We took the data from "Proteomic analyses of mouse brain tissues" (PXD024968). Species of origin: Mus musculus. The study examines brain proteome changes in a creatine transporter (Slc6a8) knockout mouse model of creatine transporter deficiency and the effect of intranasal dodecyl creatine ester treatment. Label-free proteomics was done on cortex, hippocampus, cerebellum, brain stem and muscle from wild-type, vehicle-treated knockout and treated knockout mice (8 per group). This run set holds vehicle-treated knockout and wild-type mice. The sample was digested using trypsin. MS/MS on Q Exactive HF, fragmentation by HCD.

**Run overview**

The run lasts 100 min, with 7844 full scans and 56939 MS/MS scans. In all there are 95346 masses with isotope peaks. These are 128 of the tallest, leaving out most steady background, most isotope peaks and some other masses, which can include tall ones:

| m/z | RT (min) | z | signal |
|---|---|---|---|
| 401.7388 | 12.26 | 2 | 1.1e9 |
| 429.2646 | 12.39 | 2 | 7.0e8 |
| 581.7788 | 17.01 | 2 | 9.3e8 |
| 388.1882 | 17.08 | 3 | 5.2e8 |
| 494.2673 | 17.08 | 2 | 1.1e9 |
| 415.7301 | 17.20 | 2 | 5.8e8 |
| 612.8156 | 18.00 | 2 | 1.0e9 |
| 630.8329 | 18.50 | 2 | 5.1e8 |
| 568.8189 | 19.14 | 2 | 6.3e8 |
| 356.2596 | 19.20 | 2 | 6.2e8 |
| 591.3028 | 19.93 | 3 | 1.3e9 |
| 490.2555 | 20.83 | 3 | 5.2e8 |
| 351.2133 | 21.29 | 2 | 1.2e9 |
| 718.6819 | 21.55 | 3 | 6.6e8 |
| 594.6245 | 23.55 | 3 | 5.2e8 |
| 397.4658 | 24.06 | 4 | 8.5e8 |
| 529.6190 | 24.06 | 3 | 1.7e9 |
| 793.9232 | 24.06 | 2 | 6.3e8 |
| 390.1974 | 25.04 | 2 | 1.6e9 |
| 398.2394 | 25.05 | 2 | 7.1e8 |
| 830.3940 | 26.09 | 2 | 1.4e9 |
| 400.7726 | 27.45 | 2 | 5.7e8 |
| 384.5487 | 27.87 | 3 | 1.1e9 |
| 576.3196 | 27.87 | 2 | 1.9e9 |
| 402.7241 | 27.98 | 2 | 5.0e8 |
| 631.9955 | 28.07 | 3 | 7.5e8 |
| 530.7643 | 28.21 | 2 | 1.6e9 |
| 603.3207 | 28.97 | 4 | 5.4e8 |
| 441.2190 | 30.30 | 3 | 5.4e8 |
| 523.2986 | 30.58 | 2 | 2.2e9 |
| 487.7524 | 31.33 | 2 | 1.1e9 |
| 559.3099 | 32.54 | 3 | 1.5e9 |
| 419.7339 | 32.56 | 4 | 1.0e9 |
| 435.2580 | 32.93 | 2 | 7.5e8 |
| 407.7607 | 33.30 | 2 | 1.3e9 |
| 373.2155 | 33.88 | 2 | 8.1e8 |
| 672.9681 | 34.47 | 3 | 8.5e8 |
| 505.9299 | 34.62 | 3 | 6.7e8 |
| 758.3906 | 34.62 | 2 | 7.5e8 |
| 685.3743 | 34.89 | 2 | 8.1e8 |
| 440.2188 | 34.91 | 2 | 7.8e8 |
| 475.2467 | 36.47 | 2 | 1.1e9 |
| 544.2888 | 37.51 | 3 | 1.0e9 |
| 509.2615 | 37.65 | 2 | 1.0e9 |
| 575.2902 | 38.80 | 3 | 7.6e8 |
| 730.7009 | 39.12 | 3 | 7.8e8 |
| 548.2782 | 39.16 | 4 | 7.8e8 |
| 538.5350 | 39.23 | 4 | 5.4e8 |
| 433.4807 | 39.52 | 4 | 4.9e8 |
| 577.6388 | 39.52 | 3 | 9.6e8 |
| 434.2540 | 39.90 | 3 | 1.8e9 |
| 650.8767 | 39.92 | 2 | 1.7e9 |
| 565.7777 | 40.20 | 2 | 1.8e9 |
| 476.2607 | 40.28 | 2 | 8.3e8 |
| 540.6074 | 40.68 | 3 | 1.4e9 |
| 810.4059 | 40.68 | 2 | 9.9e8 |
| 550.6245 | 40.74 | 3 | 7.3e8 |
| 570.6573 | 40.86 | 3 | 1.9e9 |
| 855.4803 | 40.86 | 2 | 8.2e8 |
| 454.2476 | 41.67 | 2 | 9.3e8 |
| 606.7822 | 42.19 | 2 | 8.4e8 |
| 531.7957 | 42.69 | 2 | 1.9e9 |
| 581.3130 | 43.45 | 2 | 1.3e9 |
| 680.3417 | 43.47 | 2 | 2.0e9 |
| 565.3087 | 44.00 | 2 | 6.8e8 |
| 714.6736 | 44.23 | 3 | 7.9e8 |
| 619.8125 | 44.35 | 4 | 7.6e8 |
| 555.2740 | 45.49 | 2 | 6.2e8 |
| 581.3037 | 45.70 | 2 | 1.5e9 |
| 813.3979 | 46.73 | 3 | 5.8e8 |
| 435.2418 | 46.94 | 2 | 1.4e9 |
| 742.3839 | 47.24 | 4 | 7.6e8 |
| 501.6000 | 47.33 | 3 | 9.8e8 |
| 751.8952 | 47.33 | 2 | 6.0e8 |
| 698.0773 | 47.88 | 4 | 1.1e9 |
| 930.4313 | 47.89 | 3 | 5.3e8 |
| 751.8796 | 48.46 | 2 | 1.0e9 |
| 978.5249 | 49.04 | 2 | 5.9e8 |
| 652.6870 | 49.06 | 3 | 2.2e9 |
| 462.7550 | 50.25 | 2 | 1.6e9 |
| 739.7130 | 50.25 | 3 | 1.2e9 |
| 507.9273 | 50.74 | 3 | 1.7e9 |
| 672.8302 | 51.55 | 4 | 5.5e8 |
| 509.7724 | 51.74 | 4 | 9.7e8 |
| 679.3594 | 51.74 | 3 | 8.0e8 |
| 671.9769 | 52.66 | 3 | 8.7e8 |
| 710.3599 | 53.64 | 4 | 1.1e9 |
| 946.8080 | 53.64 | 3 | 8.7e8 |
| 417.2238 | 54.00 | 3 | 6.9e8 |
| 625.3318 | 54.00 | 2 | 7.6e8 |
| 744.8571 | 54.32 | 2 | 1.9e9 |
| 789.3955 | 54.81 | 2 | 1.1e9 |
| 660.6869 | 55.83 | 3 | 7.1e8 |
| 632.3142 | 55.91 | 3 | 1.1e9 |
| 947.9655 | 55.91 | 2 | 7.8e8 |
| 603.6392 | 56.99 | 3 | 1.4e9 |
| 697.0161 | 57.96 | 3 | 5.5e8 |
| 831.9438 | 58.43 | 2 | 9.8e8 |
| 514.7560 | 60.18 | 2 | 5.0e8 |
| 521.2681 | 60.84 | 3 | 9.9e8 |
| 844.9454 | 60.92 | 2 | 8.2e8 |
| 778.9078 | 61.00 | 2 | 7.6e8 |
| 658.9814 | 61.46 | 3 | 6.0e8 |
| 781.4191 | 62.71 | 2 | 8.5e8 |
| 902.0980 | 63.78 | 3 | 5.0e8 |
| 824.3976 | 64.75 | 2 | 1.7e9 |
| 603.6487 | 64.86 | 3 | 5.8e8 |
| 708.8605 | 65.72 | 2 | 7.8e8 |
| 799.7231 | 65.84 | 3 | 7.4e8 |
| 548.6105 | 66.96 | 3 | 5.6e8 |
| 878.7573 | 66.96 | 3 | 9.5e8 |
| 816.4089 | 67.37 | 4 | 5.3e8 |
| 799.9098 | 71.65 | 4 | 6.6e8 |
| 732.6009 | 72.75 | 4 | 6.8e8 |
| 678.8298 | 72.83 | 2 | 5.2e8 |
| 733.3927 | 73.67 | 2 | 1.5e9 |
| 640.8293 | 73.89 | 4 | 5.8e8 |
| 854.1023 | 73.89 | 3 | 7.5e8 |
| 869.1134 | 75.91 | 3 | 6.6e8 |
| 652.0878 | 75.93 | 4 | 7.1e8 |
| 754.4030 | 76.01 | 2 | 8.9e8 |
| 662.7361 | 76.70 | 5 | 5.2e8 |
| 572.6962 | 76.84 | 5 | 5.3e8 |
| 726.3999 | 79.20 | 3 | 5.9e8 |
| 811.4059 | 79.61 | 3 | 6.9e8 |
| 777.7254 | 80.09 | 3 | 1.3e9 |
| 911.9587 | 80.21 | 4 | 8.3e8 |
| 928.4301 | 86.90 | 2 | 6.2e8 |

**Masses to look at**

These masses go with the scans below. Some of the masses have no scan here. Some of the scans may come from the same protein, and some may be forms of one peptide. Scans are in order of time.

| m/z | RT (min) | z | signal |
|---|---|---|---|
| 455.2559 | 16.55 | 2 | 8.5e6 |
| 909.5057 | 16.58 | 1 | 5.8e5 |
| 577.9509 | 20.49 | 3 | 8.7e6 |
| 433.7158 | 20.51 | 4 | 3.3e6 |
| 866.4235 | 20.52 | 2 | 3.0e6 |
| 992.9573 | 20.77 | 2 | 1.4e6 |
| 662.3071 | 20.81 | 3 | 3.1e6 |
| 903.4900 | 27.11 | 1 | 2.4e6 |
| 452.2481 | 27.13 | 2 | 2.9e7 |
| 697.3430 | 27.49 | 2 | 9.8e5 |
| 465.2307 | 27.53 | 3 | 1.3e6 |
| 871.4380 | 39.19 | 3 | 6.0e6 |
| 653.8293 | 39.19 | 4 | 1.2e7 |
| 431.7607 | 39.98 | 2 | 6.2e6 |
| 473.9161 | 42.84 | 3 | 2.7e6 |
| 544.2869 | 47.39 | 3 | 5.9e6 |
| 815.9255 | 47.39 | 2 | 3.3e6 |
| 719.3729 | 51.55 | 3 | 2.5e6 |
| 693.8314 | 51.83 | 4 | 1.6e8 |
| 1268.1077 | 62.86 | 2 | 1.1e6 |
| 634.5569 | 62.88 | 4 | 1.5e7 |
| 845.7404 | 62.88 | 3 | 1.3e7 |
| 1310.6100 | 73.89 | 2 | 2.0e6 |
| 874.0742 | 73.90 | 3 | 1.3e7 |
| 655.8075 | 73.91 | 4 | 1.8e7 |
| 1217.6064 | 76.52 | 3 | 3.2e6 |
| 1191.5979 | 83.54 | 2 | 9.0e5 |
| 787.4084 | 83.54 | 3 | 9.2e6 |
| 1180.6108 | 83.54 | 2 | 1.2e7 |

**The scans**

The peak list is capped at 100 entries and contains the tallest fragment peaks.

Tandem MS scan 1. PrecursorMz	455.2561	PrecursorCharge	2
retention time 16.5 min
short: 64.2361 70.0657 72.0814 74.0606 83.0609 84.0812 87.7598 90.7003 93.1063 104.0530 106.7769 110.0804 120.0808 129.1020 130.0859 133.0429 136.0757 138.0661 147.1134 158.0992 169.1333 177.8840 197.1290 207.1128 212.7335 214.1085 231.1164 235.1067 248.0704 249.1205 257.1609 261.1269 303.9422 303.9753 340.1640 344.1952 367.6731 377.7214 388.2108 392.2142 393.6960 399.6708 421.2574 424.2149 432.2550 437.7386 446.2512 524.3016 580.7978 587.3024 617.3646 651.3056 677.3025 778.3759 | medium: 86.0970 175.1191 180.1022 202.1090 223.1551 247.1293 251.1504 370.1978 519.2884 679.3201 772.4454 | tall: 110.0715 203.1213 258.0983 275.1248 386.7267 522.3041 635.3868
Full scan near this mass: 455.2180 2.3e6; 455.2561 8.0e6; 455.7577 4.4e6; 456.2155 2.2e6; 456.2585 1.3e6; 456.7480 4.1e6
Peptide candidates:
1. HHITFVR 0.99
From: Titin (Ttn, A2ASS6)
Peak annotations: immonium V = 72.08 | immonium T = 74.06 | immonium L/I = 86.10 | immonium H = 110.07 | immonium F = 120.08 | y(1)+ = 175.12 | int HI-CO = 223.16 | a(2)+ = 247.13 | int HI = 251.15 | y(2)-NH3+ = 257.16 | b(2)+ = 275.12 | b(3)-H2O+ = 370.20 | y(6)-H2O++ = 377.72 | y(6)++ = 386.73 | b(3)+ = 388.21 | y(3)+ = 421.26 | precursor-H2O++ = 446.25 | y(4)+ = 522.30 | y(5)+ = 635.39 | y(6)+ = 772.45

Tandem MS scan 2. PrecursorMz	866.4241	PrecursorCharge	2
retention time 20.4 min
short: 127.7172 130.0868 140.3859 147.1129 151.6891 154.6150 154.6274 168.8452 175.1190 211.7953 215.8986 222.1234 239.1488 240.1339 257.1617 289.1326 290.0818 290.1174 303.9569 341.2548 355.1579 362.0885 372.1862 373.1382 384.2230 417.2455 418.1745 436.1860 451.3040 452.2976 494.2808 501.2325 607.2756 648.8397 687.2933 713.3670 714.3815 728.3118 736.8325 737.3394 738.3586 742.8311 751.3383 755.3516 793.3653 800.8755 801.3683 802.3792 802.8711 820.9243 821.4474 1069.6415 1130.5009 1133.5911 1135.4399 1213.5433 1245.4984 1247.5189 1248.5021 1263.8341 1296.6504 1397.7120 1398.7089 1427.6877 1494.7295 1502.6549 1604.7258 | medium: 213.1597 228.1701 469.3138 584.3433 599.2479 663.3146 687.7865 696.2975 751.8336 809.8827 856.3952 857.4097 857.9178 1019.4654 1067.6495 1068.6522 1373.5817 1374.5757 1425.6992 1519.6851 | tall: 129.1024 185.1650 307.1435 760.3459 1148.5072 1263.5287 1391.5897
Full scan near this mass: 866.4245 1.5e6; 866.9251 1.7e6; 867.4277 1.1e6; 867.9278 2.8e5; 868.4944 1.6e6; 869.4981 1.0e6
Peptide candidates:
1. IVKQDEYTRYEC(+57.02)K 0.99
From: Titin (Ttn, A2ASS6)
Peak annotations: y(1)-H2O+ = 129.10 | y(1)-NH3+ = 130.09 | y(1)+ = 147.11 | a(2)+ = 185.17 | b(2)+ = 213.16 | int VK = 228.17 | int KQ = 257.16 | y(2)-H2O+ = 289.13 | int EC(+57.02) = 290.08 | y(2)-NH3+ = 290.12 | y(2)+ = 307.14 | b(3)+ = 341.25 | int KQD = 372.19 | int QDE = 373.14 | y(3)-H2O+ = 418.17 | y(3)+ = 436.19 | b(4)-H2O+ = 451.30 | b(4)+ = 469.31 | y(7)-H2O++ = 501.23 | b(5)+ = 584.34 | y(4)+ = 599.25 | b(10)++ = 648.84 | y(10)-H2O++ = 687.29 | y(10)-NH3++ = 687.79 | y(10)++ = 696.30 | y(5)-H2O+ = 737.34 | y(11)-H2O++ = 751.34 | y(11)-NH3++ = 751.83 | y(5)+ = 755.35 | y(11)++ = 760.35 | b(12)++ = 793.37 | y(12)-H2O++ = 800.88 | y(12)-NH3++ = 801.37 | y(12)++ = 809.88 | y(6)+ = 856.40 | precursor-H2O++ = 857.41 | precursor-NH3++ = 857.92 | y(7)+ = 1019.47 | y(8)-H2O+ = 1130.50 | b(9)+ = 1133.59 | y(8)+ = 1148.51 | y(9)+ = 1263.53 | b(10)+ = 1296.65 | y(10)-H2O+ = 1373.58 | y(10)-NH3+ = 1374.58 | y(10)+ = 1391.59 | a(11)+ = 1397.71 | a(11)+ isotope = 1398.71 | b(11)+ = 1425.70 | y(11)-NH3+ = 1502.65 | y(11)+ = 1519.69

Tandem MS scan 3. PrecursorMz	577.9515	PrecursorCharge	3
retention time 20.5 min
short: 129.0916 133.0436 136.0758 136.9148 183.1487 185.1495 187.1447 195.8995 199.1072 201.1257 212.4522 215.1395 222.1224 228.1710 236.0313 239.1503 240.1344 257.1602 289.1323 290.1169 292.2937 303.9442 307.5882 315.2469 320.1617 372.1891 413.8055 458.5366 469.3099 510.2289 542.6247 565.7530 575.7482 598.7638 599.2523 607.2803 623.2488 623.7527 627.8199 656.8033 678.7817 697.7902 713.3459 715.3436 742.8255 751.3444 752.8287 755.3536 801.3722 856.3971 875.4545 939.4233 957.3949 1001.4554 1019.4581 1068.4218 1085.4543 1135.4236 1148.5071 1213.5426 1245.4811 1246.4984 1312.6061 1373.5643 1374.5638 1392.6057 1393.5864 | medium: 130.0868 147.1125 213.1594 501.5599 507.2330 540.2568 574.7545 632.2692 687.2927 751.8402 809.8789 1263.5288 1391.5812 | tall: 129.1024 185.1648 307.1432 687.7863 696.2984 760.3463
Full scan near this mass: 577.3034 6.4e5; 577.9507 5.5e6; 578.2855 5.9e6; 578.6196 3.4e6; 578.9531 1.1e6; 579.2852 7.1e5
Same neutral mass as scan 2, in a different charge state and at about the same time. Recurring here: that scan's y(6)+, y(7)+, y(8)+, y(9)+, y(10)+, y(10)++, y(11)++ and y(12)++.
Peptide candidates:
1. IVKQDEYTRYEC(+57.02)K 0.99
From: Titin (Ttn, A2ASS6)
Peak annotations: y(1)-H2O+ = 129.10 | y(1)-NH3+ = 130.09 | immonium C(cam) = 133.04 | immonium Y = 136.08 | y(1)+ = 147.11 | a(2)+ = 185.16 | b(2)+ = 213.16 | int VK = 228.17 | int KQ = 257.16 | y(2)-H2O+ = 289.13 | y(2)-NH3+ = 290.12 | y(2)+ = 307.14 | int KQD = 372.19 | b(4)+ = 469.31 | y(11)+++ = 507.23 | y(7)++ = 510.23 | y(12)+++ = 540.26 | y(8)-H2O++ = 565.75 | y(8)++ = 574.75 | y(4)+ = 599.25 | y(9)-NH3++ = 623.75 | y(9)++ = 632.27 | y(10)-H2O++ = 687.29 | y(10)-NH3++ = 687.79 | y(10)++ = 696.30 | b(11)++ = 713.35 | y(11)-H2O++ = 751.34 | y(11)-NH3++ = 751.84 | y(5)+ = 755.35 | y(11)++ = 760.35 | y(12)-NH3++ = 801.37 | y(12)++ = 809.88 | y(6)+ = 856.40 | y(7)-H2O+ = 1001.46 | y(7)+ = 1019.46 | y(8)+ = 1148.51 | y(9)-NH3+ = 1246.50 | y(9)+ = 1263.53 | y(10)-H2O+ = 1373.56 | y(10)-NH3+ = 1374.56 | y(10)+ = 1391.58

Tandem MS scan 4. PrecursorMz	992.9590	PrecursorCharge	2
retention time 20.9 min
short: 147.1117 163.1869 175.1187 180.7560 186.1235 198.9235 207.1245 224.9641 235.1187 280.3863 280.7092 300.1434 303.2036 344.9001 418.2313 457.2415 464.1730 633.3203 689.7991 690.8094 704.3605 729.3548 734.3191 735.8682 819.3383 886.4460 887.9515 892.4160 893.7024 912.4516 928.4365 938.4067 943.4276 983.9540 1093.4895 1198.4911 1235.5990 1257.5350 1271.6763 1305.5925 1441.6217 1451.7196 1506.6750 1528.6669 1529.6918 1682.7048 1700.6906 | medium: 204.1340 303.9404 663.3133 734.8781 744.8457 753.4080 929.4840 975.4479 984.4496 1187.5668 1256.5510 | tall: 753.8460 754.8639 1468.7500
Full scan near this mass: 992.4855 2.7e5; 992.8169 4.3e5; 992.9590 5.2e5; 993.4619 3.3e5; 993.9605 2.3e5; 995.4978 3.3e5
Peptide candidates:
1. VGKGDSGQYTC(+57.02)QATNDVGK 0.99
From: Titin (Ttn, A2ASS6)
Peak annotations: y(1)+ = 147.11 | y(2)-H2O+ = 186.12 | y(2)+ = 204.13 | y(3)+ = 303.20 | y(4)+ = 418.23 | b(5)+ = 457.24 | y(6)+ = 633.32 | y(7)+ = 704.36 | b(8)+ = 729.35 | b(9)+ = 892.42 | y(18)++ = 943.43 | b(10)-H2O+ = 975.45 | precursor-H2O++ = 983.95 | precursor-NH3++ = 984.45 | y(10)+ = 1093.49 | y(11)+ = 1256.55 | y(13)+ = 1441.62 | y(14)+ = 1528.67 | b(16)+ = 1682.70 | y(16)+ = 1700.69

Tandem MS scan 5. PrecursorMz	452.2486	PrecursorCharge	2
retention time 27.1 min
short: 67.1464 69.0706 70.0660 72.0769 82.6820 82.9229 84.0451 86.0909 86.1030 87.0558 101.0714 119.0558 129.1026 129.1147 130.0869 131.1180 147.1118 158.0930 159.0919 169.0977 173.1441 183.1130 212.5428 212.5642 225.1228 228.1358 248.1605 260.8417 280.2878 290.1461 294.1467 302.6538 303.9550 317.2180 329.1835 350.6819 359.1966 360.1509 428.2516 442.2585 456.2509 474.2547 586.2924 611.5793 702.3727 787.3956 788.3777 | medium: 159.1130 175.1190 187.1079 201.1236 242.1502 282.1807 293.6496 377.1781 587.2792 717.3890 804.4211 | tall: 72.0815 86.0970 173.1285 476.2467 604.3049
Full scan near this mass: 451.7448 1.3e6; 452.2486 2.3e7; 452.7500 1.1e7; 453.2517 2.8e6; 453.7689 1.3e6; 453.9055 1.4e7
Peptide candidates:
1. VSIQVSDR 0.99
From: Titin (Ttn, A2ASS6)
Peak annotations: immonium V = 72.08 | immonium Q-NH3 = 84.05 | immonium L/I = 86.10 | immonium Q = 101.07 | immonium R = 129.11 | y(1)-NH3+ = 158.09 | a(2)+ = 159.11 | b(2)-H2O+ = 169.10 | int SI-CO = 173.13 | y(1)+ = 175.12 | int SI-H2O = 183.11 | b(2)+ = 187.11 | int SI = 201.12 | int QV = 228.14 | int IQ = 242.15 | b(3)-H2O+ = 282.18 | y(2)+ = 290.15 | y(5)-H2O++ = 293.65 | y(5)-NH3++ = 294.15 | y(5)++ = 302.65 | int SIQ = 329.18 | y(6)-NH3++ = 350.68 | y(6)++ = 359.20 | y(3)-NH3+ = 360.15 | y(3)+ = 377.18 | b(4)+ = 428.25 | y(4)+ = 476.25 | y(5)-H2O+ = 586.29 | y(5)-NH3+ = 587.28 | y(5)+ = 604.30 | y(6)+ = 717.39 | y(7)-NH3+ = 787.40 | y(7)+ = 804.42

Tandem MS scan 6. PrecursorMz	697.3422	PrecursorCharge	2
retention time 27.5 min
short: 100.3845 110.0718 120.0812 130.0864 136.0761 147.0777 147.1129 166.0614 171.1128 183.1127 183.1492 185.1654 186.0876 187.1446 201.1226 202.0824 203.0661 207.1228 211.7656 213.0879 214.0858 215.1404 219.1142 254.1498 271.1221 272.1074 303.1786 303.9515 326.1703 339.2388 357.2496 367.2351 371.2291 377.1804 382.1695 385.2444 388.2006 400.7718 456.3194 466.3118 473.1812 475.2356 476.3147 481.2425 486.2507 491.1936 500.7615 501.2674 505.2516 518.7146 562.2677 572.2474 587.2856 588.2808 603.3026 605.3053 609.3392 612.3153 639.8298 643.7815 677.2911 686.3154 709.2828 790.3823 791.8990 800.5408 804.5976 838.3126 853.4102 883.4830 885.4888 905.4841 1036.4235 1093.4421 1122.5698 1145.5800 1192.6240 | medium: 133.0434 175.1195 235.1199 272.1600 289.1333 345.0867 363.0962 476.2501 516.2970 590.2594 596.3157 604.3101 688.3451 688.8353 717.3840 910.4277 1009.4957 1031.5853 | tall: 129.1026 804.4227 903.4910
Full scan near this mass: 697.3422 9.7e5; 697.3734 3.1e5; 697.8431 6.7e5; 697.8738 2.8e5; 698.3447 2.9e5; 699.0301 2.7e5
Compared with scan 5, this peptide measures about 490.19 Da heavier. Shared peaks include scan 5's y(1)+, y(3)+, y(4)+, y(5)+, y(6)+ and y(7)+. Moved by the same mass: that scan's b(2)+ to 677.29 (b(6)+ here).
Peptide candidates:
1. DSC(+57.02)KVSIQVSDR 0.99
From: Titin (Ttn, A2ASS6)
Peak annotations: immonium C(cam) = 133.04 | y(1)+ = 175.12 | int SI-H2O = 183.11 | int SI = 201.12 | b(2)+ = 203.07 | int C(+57.02)K = 289.13 | b(3)-H2O+ = 345.09 | b(3)+ = 363.10 | y(3)+ = 377.18 | int C(+57.02)KV = 388.20 | b(4)-H2O+ = 473.18 | int SC(+57.02)KV = 475.24 | y(4)+ = 476.25 | b(4)+ = 491.19 | y(9)++ = 516.30 | a(5)+ = 562.27 | b(5)-H2O+ = 572.25 | y(5)-NH3+ = 587.29 | b(5)+ = 590.26 | y(10)++ = 596.32 | y(5)+ = 604.31 | y(11)++ = 639.83 | b(6)+ = 677.29 | precursor-H2O++ = 688.35 | precursor-NH3++ = 688.84 | y(6)+ = 717.38 | b(7)+ = 790.38 | y(7)+ = 804.42 | y(8)-H2O+ = 885.49 | y(8)+ = 903.49 | y(9)+ = 1031.59

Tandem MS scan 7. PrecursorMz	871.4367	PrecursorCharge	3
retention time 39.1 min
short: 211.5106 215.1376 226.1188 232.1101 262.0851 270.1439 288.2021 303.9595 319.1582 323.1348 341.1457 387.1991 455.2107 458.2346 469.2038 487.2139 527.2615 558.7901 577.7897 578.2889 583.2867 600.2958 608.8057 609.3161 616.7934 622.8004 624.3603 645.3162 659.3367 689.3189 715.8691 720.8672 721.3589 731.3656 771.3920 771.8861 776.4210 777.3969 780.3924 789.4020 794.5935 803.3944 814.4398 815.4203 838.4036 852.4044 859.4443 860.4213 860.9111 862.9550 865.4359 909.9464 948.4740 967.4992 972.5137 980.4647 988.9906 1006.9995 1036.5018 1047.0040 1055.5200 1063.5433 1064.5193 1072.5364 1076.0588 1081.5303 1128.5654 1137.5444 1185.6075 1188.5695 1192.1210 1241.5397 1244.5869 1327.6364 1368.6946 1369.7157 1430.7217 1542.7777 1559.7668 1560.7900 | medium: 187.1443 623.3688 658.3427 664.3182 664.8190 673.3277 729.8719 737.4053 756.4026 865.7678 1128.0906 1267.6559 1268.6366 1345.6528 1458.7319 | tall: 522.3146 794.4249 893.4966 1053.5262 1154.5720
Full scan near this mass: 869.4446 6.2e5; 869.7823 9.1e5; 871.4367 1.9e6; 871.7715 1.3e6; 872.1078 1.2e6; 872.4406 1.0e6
Peptide candidates:
1. DNKEIRPGGNYTITC(+57.02)VGNTPHLR 0.99
From: Titin (Ttn, A2ASS6)
Peak annotations: int TI-CO = 187.14 | int TI = 215.14 | int TC(+57.02) = 262.09 | y(2)+ = 288.20 | b(3)-NH3+ = 341.15 | b(4)-H2O+ = 469.20 | b(4)+ = 487.21 | y(4)+ = 522.31 | y(9)++ = 527.26 | y(10)++ = 577.79 | y(10)++ isotope = 578.29 | b(5)+ = 600.30 | b(11)++ = 622.80 | y(5)+ = 623.37 | b(12)-H2O++ = 664.32 | b(12)-NH3++ = 664.82 | b(12)++ = 673.33 | b(13)-H2O++ = 720.87 | b(13)-NH3++ = 721.36 | b(13)++ = 729.87 | y(6)+ = 737.41 | b(6)+ = 756.40 | b(14)-H2O++ = 771.39 | b(14)-NH3++ = 771.89 | y(7)-H2O+ = 776.42 | y(7)-NH3+ = 777.40 | b(14)++ = 780.39 | y(7)+ = 794.42 | b(15)++ = 860.42 | precursor-H2O+++ = 865.44 | precursor-NH3+++ = 865.77 | y(8)+ = 893.50 | b(16)++ = 909.95 | b(9)+ = 967.50 | y(18)++ = 1007.00 | y(9)-NH3+ = 1036.50 | y(9)+ = 1053.53 | y(19)++ = 1063.54 | b(10)-NH3+ = 1064.52 | b(10)+ = 1081.53 | y(20)++ = 1128.09 | y(10)-NH3+ = 1137.54 | y(10)+ = 1154.57 | y(21)++ = 1192.12 | b(11)+ = 1244.59 | y(11)+ = 1267.66 | b(12)-H2O+ = 1327.64 | b(12)+ = 1345.65 | y(12)+ = 1368.69 | b(13)+ = 1458.73 | b(14)-NH3+ = 1542.78 | b(14)+ = 1559.77

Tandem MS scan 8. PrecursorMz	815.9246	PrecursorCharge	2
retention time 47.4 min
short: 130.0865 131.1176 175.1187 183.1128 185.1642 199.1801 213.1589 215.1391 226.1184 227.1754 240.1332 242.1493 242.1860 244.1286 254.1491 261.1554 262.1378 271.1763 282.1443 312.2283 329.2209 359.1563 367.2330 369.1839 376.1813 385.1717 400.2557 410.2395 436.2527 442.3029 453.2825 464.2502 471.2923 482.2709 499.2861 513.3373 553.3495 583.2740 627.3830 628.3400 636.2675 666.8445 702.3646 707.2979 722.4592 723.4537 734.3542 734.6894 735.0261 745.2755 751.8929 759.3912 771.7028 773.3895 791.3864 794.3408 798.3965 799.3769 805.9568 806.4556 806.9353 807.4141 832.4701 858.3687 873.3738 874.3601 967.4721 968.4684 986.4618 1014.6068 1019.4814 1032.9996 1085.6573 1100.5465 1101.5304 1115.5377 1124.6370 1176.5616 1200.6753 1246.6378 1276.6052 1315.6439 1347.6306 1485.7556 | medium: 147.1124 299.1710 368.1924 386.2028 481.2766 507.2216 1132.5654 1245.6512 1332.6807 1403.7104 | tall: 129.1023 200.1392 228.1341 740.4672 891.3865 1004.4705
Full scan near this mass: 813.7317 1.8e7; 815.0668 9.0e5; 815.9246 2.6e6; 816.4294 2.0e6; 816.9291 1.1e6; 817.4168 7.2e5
Peptide candidates:
1. NLASLKIPSAEMNDK 0.99
From: Titin (Ttn, A2ASS6)
Peak annotations: y(1)-H2O+ = 129.10 | y(1)-NH3+ = 130.09 | y(1)+ = 147.11 | a(2)+ = 200.14 | b(2)+ = 228.13 | int LK = 242.19 | y(2)-H2O+ = 244.13 | y(2)+ = 262.14 | a(3)+ = 271.18 | b(3)-NH3+ = 282.14 | b(3)+ = 299.17 | y(3)-NH3+ = 359.16 | b(4)-H2O+ = 368.19 | y(3)+ = 376.18 | int PSAE = 385.17 | b(4)+ = 386.20 | int ASLK = 400.26 | int SLKI = 442.30 | a(5)+ = 471.29 | b(5)-H2O+ = 481.28 | b(5)+ = 499.29 | y(4)+ = 507.22 | b(6)+ = 627.38 | b(12)++ = 628.34 | y(5)+ = 636.27 | y(12)++ = 666.84 | y(13)++ = 702.36 | y(6)+ = 707.30 | b(7)-H2O+ = 722.46 | b(14)-NH3++ = 734.35 | b(7)+ = 740.47 | y(7)+ = 794.34 | precursor-NH3++ = 807.41 | y(8)-H2O+ = 873.37 | y(8)-NH3+ = 874.36 | y(8)+ = 891.39 | y(9)-H2O+ = 986.46 | y(9)+ = 1004.47 | y(10)-NH3+ = 1115.54 | b(11)+ = 1124.64 | y(10)+ = 1132.57 | y(11)+ = 1245.65 | y(12)-NH3+ = 1315.64 | y(12)+ = 1332.68 | y(13)+ = 1403.71

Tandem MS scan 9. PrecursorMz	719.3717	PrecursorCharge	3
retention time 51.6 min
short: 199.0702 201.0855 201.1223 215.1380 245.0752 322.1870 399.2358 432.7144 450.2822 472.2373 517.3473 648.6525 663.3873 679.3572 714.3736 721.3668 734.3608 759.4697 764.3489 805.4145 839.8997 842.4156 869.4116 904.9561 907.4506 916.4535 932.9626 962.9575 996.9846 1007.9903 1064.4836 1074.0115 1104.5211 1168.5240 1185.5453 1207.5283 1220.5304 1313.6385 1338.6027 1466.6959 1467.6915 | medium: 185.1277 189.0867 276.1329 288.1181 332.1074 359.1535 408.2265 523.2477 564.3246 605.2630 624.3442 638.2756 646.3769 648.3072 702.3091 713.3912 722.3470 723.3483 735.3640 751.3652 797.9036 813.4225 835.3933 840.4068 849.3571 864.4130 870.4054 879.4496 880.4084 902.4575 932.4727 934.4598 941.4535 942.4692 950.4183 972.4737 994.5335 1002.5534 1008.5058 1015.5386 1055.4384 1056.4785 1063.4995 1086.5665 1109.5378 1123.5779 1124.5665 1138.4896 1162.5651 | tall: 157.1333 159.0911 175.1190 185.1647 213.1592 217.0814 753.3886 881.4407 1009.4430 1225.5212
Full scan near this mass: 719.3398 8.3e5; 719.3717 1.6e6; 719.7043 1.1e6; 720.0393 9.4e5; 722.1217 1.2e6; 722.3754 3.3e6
Peptide candidates:
1. VLWYKDEVEIQESSKFR 0.99
From: Titin (Ttn, A2ASS6)
Peak annotations: immonium W = 159.09 | y(1)+ = 175.12 | a(2)+ = 185.16 | b(2)+ = 213.16 | y(2)+ = 322.19 | b(3)+ = 399.24 | y(7)-NH3++ = 432.71 | y(3)+ = 450.28 | int KDEV = 472.24 | y(5)+ = 624.34 | y(15)+++ = 648.65 | y(6)-H2O+ = 735.36 | y(6)+ = 753.39 | y(13)++ = 797.90 | b(6)+ = 805.41 | y(7)-NH3+ = 864.41 | y(14)++ = 879.45 | y(7)+ = 881.44 | b(7)-H2O+ = 916.45 | b(7)+ = 934.46 | y(15)++ = 972.47 | y(8)+ = 994.53 | b(8)-H2O+ = 1015.54 | y(9)+ = 1123.58 | b(9)+ = 1162.57 | y(12)+ = 1466.70 | y(12)+ isotope = 1467.69

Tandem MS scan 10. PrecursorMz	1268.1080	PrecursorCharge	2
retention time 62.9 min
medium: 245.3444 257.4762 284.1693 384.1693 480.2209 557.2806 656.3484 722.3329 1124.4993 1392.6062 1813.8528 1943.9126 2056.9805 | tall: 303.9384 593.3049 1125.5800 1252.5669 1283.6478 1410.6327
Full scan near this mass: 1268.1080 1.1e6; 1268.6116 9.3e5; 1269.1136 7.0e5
Peptide candidates:
1. GADVHLEC(+57.02)ELQGTPPFQVSWHK 0.90
From: Titin (Ttn, A2ASS6)
Peak annotations: y(2)+ = 284.17 | b(5)+ = 480.22 | y(4)+ = 557.28 | b(6)+ = 593.30 | y(5)+ = 656.35 | b(7)+ = 722.33 | b(10)+ = 1124.50 | y(9)+ = 1125.58 | b(11)+ = 1252.57 | y(11)+ = 1283.65 | b(13)-H2O+ = 1392.61 | b(13)+ = 1410.63 | y(15)+ = 1813.85

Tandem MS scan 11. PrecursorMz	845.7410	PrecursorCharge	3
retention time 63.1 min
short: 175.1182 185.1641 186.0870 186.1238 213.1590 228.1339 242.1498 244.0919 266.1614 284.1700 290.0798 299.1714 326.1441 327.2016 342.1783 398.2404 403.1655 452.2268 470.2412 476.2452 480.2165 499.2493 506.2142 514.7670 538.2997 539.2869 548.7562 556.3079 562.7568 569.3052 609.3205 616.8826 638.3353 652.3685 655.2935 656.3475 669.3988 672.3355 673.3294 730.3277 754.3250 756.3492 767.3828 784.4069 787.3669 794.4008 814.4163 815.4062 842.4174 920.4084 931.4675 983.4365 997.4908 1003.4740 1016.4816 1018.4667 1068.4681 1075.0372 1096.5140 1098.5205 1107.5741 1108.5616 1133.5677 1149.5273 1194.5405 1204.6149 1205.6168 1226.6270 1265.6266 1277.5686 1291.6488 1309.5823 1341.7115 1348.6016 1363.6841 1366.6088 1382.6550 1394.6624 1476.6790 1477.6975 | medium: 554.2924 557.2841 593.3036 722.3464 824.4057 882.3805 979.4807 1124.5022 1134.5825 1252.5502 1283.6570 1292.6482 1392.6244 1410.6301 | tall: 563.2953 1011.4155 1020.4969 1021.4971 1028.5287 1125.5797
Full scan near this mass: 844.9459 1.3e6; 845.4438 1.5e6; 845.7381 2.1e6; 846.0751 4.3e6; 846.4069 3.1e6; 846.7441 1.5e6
The same neutral mass as scan 10, at another charge and at about the same time. Shared peaks include that scan's b(10)+, b(11)+, b(13)+, y(2)+, y(4)+, y(5)+, y(9)+ and y(11)+.
Peptide candidates:
1. GADVHLEC(+57.02)ELQGTPPFQVSWHK 0.99
From: Titin (Ttn, A2ASS6)
Peak annotations: int QG = 186.09 | int QV = 228.13 | int LQ = 242.15 | b(3)+ = 244.09 | y(2)-H2O+ = 266.16 | y(2)+ = 284.17 | int EC(+57.02) = 290.08 | int LQG = 299.17 | int PPF = 342.18 | int LEC(+57.02) = 403.17 | a(5)+ = 452.23 | int PPFQ = 470.24 | b(5)+ = 480.22 | b(9)++ = 506.21 | y(8)++ = 514.77 | y(9)-H2O++ = 554.29 | y(4)+ = 557.28 | b(10)++ = 562.76 | y(9)++ = 563.30 | int PPFQV = 569.31 | b(6)+ = 593.30 | y(5)-H2O+ = 638.34 | b(12)++ = 655.29 | y(5)+ = 656.35 | b(7)+ = 722.35 | y(6)-NH3+ = 767.38 | y(6)+ = 784.41 | b(8)+ = 882.38 | y(7)+ = 931.47 | b(9)+ = 1011.42 | y(8)+ = 1028.53 | y(9)-H2O+ = 1107.57 | y(9)-NH3+ = 1108.56 | b(10)+ = 1124.50 | y(9)+ = 1125.58 | y(10)+ = 1226.63 | b(11)+ = 1252.55 | y(11)-H2O+ = 1265.63 | y(11)+ = 1283.66 | b(12)+ = 1309.58 | b(13)-H2O+ = 1392.62 | y(12)-NH3+ = 1394.66 | b(13)+ = 1410.63
Further peaks fit a co-eluting peptide: VLNASAIPEGQFIDSK [z=2] - b(2)+ = 213.16 | b(3)+ = 327.20 | b(4)+ = 398.24 | b(6)+ = 556.31 | y(5)+ = 609.32 | y(7)+ = 794.40 | y(9)+ = 1020.50 | y(11)+ = 1204.61 | y(12)+ = 1291.65

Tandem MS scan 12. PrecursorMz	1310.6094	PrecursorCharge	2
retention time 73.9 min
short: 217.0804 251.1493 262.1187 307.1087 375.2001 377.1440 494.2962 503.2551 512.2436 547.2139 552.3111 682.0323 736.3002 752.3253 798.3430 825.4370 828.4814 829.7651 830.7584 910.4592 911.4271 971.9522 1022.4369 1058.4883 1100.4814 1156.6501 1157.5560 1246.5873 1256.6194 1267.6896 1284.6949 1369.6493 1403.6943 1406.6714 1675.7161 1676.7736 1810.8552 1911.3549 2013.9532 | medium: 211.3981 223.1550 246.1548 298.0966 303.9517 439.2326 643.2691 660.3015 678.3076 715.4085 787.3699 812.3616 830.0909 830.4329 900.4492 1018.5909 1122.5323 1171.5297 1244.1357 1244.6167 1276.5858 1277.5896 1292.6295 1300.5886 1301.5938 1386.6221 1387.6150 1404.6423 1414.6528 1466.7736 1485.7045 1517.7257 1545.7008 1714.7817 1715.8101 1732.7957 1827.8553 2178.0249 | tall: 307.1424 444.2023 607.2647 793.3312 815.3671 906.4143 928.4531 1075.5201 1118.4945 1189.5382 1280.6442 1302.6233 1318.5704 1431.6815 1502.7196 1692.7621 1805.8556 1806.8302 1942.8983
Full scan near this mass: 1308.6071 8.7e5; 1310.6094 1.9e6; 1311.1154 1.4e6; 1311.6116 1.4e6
Peptide candidates:
1. NFDTSLHIFNLEAPDIGEYHC(+57.02)K 0.99
From: Titin (Ttn, A2ASS6)
Peak annotations: int DT = 217.08 | int LH-CO = 223.16 | int LH = 251.15 | b(2)+ = 262.12 | int HC(+57.02) = 298.10 | y(2)+ = 307.14 | int IFN = 375.20 | b(3)+ = 377.14 | int TSLH = 439.23 | y(3)+ = 444.20 | b(5)-H2O+ = 547.21 | y(4)+ = 607.26 | b(6)-H2O+ = 660.30 | b(6)+ = 678.31 | y(5)+ = 736.30 | a(7)+ = 787.37 | y(6)+ = 793.33 | b(7)-NH3+ = 798.34 | b(7)+ = 815.37 | y(7)+ = 906.41 | b(8)-NH3+ = 911.43 | b(8)+ = 928.45 | y(16)++ = 971.95 | b(9)-NH3+ = 1058.49 | b(9)+ = 1075.52 | y(9)-H2O+ = 1100.48 | y(9)+ = 1118.49 | y(19)++ = 1122.53 | b(20)++ = 1157.56 | y(10)+ = 1189.54 | precursor-H2O++ = 1301.59 | b(11)+ = 1302.62 | y(11)+ = 1318.57 | a(12)+ = 1403.69 | b(12)-NH3+ = 1414.65 | b(12)+ = 1431.68 | b(13)-NH3+ = 1485.70 | b(13)+ = 1502.72 | y(13)+ = 1545.70 | y(14)-NH3+ = 1675.72 | y(14)+ = 1692.76 | b(15)+ = 1714.78 | y(15)+ = 1805.86 | b(16)-NH3+ = 1810.86 | y(16)+ = 1942.90 | b(18)+ = 2013.95

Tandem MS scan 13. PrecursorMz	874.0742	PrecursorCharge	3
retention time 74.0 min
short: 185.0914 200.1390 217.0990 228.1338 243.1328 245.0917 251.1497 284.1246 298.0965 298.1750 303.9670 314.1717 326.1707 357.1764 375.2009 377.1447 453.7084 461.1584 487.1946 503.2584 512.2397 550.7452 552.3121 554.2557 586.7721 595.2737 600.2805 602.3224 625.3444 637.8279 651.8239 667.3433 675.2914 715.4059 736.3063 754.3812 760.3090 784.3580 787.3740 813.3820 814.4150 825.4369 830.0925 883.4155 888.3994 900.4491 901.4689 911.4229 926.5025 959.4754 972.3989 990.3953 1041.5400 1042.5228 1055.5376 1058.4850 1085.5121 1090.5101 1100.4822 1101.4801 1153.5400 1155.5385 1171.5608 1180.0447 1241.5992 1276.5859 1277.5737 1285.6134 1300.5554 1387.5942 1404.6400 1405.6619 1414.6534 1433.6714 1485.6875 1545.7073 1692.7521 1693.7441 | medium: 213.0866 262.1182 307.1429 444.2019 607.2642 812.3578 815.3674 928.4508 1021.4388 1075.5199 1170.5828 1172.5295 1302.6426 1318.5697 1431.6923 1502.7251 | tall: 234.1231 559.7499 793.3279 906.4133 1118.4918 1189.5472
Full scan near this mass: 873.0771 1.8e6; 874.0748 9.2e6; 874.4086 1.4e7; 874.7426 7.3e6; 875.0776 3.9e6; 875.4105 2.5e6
The same neutral mass as scan 12, in a different charge state and at about the same time. The peaks in common include that scan's y(4)+, y(5)+, y(6)+, y(7)+, y(9)+, y(11)+, y(13)+ and y(14)+.
Peptide candidates:
1. NFDTSLHIFNLEAPDIGEYHC(+57.02)K 0.99
From: Titin (Ttn, A2ASS6)
Peak annotations: int PD-CO = 185.09 | int NL-CO = 200.14 | int PD = 213.09 | int NL = 228.13 | a(2)+ = 234.12 | int LE = 243.13 | b(2)-NH3+ = 245.09 | int LH = 251.15 | b(2)+ = 262.12 | int APD = 284.12 | int HC(+57.02) = 298.10 | y(2)+ = 307.14 | int LEA = 314.17 | int PDI = 326.17 | int NLE = 357.18 | int IFN = 375.20 | b(3)+ = 377.14 | y(3)+ = 444.20 | y(7)++ = 453.71 | int YHC(+57.02) = 461.16 | int GEYH = 487.19 | y(9)-H2O++ = 550.75 | y(9)++ = 559.75 | b(10)-NH3++ = 586.77 | y(4)+ = 607.26 | b(11)++ = 651.82 | y(5)+ = 736.31 | a(7)+ = 787.37 | y(6)+ = 793.33 | b(7)+ = 815.37 | y(7)-H2O+ = 888.40 | y(7)+ = 906.41 | b(8)-NH3+ = 911.42 | b(8)+ = 928.45 | y(8)+ = 1021.44 | b(9)-NH3+ = 1058.49 | b(9)+ = 1075.52 | y(9)-H2O+ = 1100.48 | y(9)-H2O+ isotope = 1101.48 | y(9)+ = 1118.49 | b(10)-H2O+ = 1171.56 | b(10)-NH3+ = 1172.53 | y(20)++ = 1180.04 | b(11)-NH3+ = 1285.61 | y(11)-H2O+ = 1300.56 | b(11)+ = 1302.64 | y(11)+ = 1318.57 | b(12)-NH3+ = 1414.65 | b(12)+ = 1431.69 | b(13)-NH3+ = 1485.69 | b(13)+ = 1502.73 | y(13)+ = 1545.71 | y(14)+ = 1692.75 | y(14)+ isotope = 1693.74

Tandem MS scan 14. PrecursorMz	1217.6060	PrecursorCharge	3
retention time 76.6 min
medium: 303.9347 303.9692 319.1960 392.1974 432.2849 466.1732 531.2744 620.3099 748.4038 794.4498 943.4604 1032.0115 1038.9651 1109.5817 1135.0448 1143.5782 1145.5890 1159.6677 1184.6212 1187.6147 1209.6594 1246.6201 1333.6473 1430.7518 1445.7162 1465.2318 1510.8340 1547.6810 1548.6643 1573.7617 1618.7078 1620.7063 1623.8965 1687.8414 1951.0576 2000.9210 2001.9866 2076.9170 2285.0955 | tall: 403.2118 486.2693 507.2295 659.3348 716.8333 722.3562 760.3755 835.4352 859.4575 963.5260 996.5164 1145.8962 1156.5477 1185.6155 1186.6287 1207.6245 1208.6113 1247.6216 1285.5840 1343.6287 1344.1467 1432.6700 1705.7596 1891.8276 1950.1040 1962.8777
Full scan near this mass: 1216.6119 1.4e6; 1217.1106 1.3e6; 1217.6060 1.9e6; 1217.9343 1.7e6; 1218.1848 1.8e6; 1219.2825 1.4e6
Peptide candidates:
1. KSPFFDIKPVSIDVIAGESADFEC(+57.02)HVTGAQPMR isolated at M+2 0.99
From: Titin (Ttn, A2ASS6)
Peak annotations: int PFF = 392.20 | y(3)+ = 403.21 | int PFFD = 507.23 | y(4)+ = 531.27 | int PFFDI = 620.31 | y(6)+ = 659.33 | y(12)++ = 716.83 | b(6)+ = 722.36 | int PFFDIK = 748.40 | y(7)+ = 760.38 | b(7)+ = 835.44 | y(8)+ = 859.46 | b(8)+ = 963.53 | y(9)+ = 996.52 | y(10)+ = 1156.55 | b(10)+ = 1159.67 | y(11)+ = 1285.58 | y(25)++ = 1343.63 | y(12)+ = 1432.67 | y(13)+ = 1547.68 | y(14)+ = 1618.71 | y(15)+ = 1705.76 | y(17)+ = 1891.83 | y(18)+ = 1962.88

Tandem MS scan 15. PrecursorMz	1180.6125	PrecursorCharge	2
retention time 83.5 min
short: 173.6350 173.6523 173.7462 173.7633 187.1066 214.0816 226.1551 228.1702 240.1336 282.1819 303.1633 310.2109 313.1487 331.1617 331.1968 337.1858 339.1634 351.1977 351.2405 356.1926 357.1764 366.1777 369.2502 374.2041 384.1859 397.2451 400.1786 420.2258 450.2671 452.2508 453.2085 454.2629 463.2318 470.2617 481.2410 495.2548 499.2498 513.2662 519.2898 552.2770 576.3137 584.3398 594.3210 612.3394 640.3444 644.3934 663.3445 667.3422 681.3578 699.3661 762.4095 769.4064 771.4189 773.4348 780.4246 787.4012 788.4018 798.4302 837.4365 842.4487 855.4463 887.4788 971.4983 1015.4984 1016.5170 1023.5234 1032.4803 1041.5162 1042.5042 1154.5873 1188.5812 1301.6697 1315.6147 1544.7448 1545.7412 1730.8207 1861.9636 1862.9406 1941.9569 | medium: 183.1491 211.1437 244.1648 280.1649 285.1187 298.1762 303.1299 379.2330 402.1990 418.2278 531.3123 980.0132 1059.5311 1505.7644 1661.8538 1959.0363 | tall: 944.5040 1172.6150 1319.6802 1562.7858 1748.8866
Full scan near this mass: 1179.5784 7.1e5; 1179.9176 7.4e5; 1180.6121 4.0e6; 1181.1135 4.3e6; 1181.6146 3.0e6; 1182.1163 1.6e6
Peptide candidates:
1. VSGSAPISVGWFLDGNEIISSPK 0.99
From: Titin (Ttn, A2ASS6)
Peak annotations: int PI-CO = 183.15 | b(2)+ = 187.11 | int PI = 211.14 | y(2)-H2O+ = 226.16 | y(2)+ = 244.16 | int PIS-H2O = 280.16 | int API = 282.18 | int PIS = 298.18 | int SGSA = 303.13 | a(4)+ = 303.16 | b(4)-H2O+ = 313.15 | b(4)+ = 331.16 | y(3)+ = 331.20 | int NEI-H2O = 339.16 | int NEI = 357.18 | a(5)+ = 374.20 | b(5)-H2O+ = 384.19 | int PISV = 397.25 | int LDGN = 400.18 | b(5)+ = 402.20 | y(4)+ = 418.23 | int PISVG = 454.26 | int NEII = 470.26 | b(6)-H2O+ = 481.24 | b(6)+ = 499.25 | y(5)+ = 531.31 | a(7)+ = 584.34 | b(7)-H2O+ = 594.32 | b(7)+ = 612.34 | int PISVGW = 640.34 | y(6)+ = 644.39 | b(8)-H2O+ = 681.36 | b(8)+ = 699.37 | y(7)+ = 773.43 | b(9)-H2O+ = 780.42 | b(9)+ = 798.43 | b(10)-H2O+ = 837.44 | b(10)+ = 855.45 | y(8)+ = 887.48 | y(9)+ = 944.50 | y(18)-NH3++ = 971.50 | y(18)++ = 980.01 | b(11)-H2O+ = 1023.52 | b(11)+ = 1041.52 | y(10)-NH3+ = 1042.50 | y(10)+ = 1059.53 | y(11)-H2O+ = 1154.59 | y(11)+ = 1172.62 | b(12)+ = 1188.58 | b(13)+ = 1301.67 | y(12)+ = 1319.68 | y(13)+ = 1505.76 | y(14)-H2O+ = 1544.74 | y(14)-NH3+ = 1545.74 | y(14)+ = 1562.79 | y(15)+ = 1661.85 | y(16)+ = 1748.89 | y(17)+ = 1861.96 | y(18)-NH3+ = 1941.96 | y(18)+ = 1959.04

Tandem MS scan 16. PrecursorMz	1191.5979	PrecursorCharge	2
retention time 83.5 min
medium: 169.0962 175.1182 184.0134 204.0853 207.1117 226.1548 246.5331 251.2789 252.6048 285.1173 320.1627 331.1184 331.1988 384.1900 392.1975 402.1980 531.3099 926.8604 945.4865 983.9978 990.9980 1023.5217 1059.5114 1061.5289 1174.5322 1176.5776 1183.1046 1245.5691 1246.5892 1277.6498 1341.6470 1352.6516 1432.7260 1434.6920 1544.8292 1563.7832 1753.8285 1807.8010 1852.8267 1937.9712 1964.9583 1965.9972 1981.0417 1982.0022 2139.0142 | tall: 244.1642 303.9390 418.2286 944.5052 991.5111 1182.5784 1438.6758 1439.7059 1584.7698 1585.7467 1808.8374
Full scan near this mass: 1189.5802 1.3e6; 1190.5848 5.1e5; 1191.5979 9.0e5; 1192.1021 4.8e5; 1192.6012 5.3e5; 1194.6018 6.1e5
Peptide candidates:
1. VSGSAPISVGWFLDGNEIISSPK, carrying a sodium ion in place of a proton (+21.982 Da) at an undetermined site 0.40
From: Titin (Ttn, A2ASS6), if the peptide is right
Peak annotations: b(2)-H2O+ = 169.10 | y(2)-H2O+ = 226.15 | y(2)+ = 244.16 | y(3)+ = 331.20 | b(5)-H2O+ = 384.19 | b(5)+ = 402.20 | y(4)+ = 418.23 | y(5)+ = 531.31 | y(9)+ = 944.51 | y(18)++ = 991.00 | b(11)-H2O+ = 1023.52 | y(20)-NH3++ = 1061.53 | y(11)-H2O+ = 1176.58 | precursor-H2O++ = 1182.58 | precursor-NH3++ = 1183.10 | y(12)+ = 1341.65 | b(14)+ = 1438.68 | y(14)+ = 1584.77 | y(16)-NH3+ = 1753.83 | b(19)+ = 1964.96 | y(18)+ = 1981.04 | b(21)+ = 2139.01

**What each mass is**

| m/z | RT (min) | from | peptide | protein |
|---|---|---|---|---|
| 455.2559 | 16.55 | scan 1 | HHITFVR | Ttn |
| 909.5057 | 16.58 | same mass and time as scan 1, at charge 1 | HHITFVR | Ttn |
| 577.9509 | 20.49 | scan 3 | IVKQDEYTRYEC(+57.02)K | Ttn |
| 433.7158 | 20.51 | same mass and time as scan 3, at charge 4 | IVKQDEYTRYEC(+57.02)K | Ttn |
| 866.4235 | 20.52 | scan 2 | IVKQDEYTRYEC(+57.02)K | Ttn |
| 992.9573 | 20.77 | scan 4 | VGKGDSGQYTC(+57.02)QATNDVGK | Ttn |
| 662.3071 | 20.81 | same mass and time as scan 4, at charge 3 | VGKGDSGQYTC(+57.02)QATNDVGK | Ttn |
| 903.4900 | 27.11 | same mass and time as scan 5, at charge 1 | VSIQVSDR | Ttn |
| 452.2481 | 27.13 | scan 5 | VSIQVSDR | Ttn |
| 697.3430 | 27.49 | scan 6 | DSC(+57.02)KVSIQVSDR | Ttn |
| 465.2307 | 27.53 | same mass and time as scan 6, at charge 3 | DSC(+57.02)KVSIQVSDR | Ttn |
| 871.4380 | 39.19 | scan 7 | DNKEIRPGGNYTITC(+57.02)VGNTPHLR | Ttn |
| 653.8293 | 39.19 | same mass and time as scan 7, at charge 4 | DNKEIRPGGNYTITC(+57.02)VGNTPHLR | Ttn |
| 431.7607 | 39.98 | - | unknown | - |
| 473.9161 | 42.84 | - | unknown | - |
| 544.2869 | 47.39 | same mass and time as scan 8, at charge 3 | NLASLKIPSAEMNDK | Ttn |
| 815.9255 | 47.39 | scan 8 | NLASLKIPSAEMNDK | Ttn |
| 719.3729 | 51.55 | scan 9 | VLWYKDEVEIQESSKFR | Ttn |
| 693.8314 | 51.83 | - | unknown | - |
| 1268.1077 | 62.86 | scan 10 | GADVHLEC(+57.02)ELQGTPPFQVSWHK | Ttn |
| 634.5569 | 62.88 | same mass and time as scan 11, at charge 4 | GADVHLEC(+57.02)ELQGTPPFQVSWHK | Ttn |
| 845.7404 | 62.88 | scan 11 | GADVHLEC(+57.02)ELQGTPPFQVSWHK | Ttn |
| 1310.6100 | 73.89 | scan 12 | NFDTSLHIFNLEAPDIGEYHC(+57.02)K | Ttn |
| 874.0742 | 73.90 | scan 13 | NFDTSLHIFNLEAPDIGEYHC(+57.02)K | Ttn |
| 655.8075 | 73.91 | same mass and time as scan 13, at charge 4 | NFDTSLHIFNLEAPDIGEYHC(+57.02)K | Ttn |
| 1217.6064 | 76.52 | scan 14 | KSPFFDIKPVSIDVIAGESADFEC(+57.02)HVTGAQPMR isolated at M+2 | Ttn |
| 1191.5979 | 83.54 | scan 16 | VSGSAPISVGWFLDGNEIISSPK with a sodium ion in place of a proton (+21.982 Da) (unlocalised) (only a guess) | Ttn, if the peptide is right |
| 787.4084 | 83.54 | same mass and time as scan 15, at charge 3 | VSGSAPISVGWFLDGNEIISSPK | Ttn |
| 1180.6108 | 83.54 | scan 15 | VSGSAPISVGWFLDGNEIISSPK | Ttn |

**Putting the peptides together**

- Scans 1, 2, 3, 4, 5, 6, 7, 8, 9, 10, 11, 12, 13, 14 and 15: 12 peptides of Titin (Ttn, A2ASS6). These scans cover residues 7157-7189, 7195-7217, 7221-7239, 7398-7419, 7579-7600, 7652-7674, 8204-8216, 8225-8241, 8301-8322 and 8555-8566 of its 35213 residues. Scan 16 may belong here too.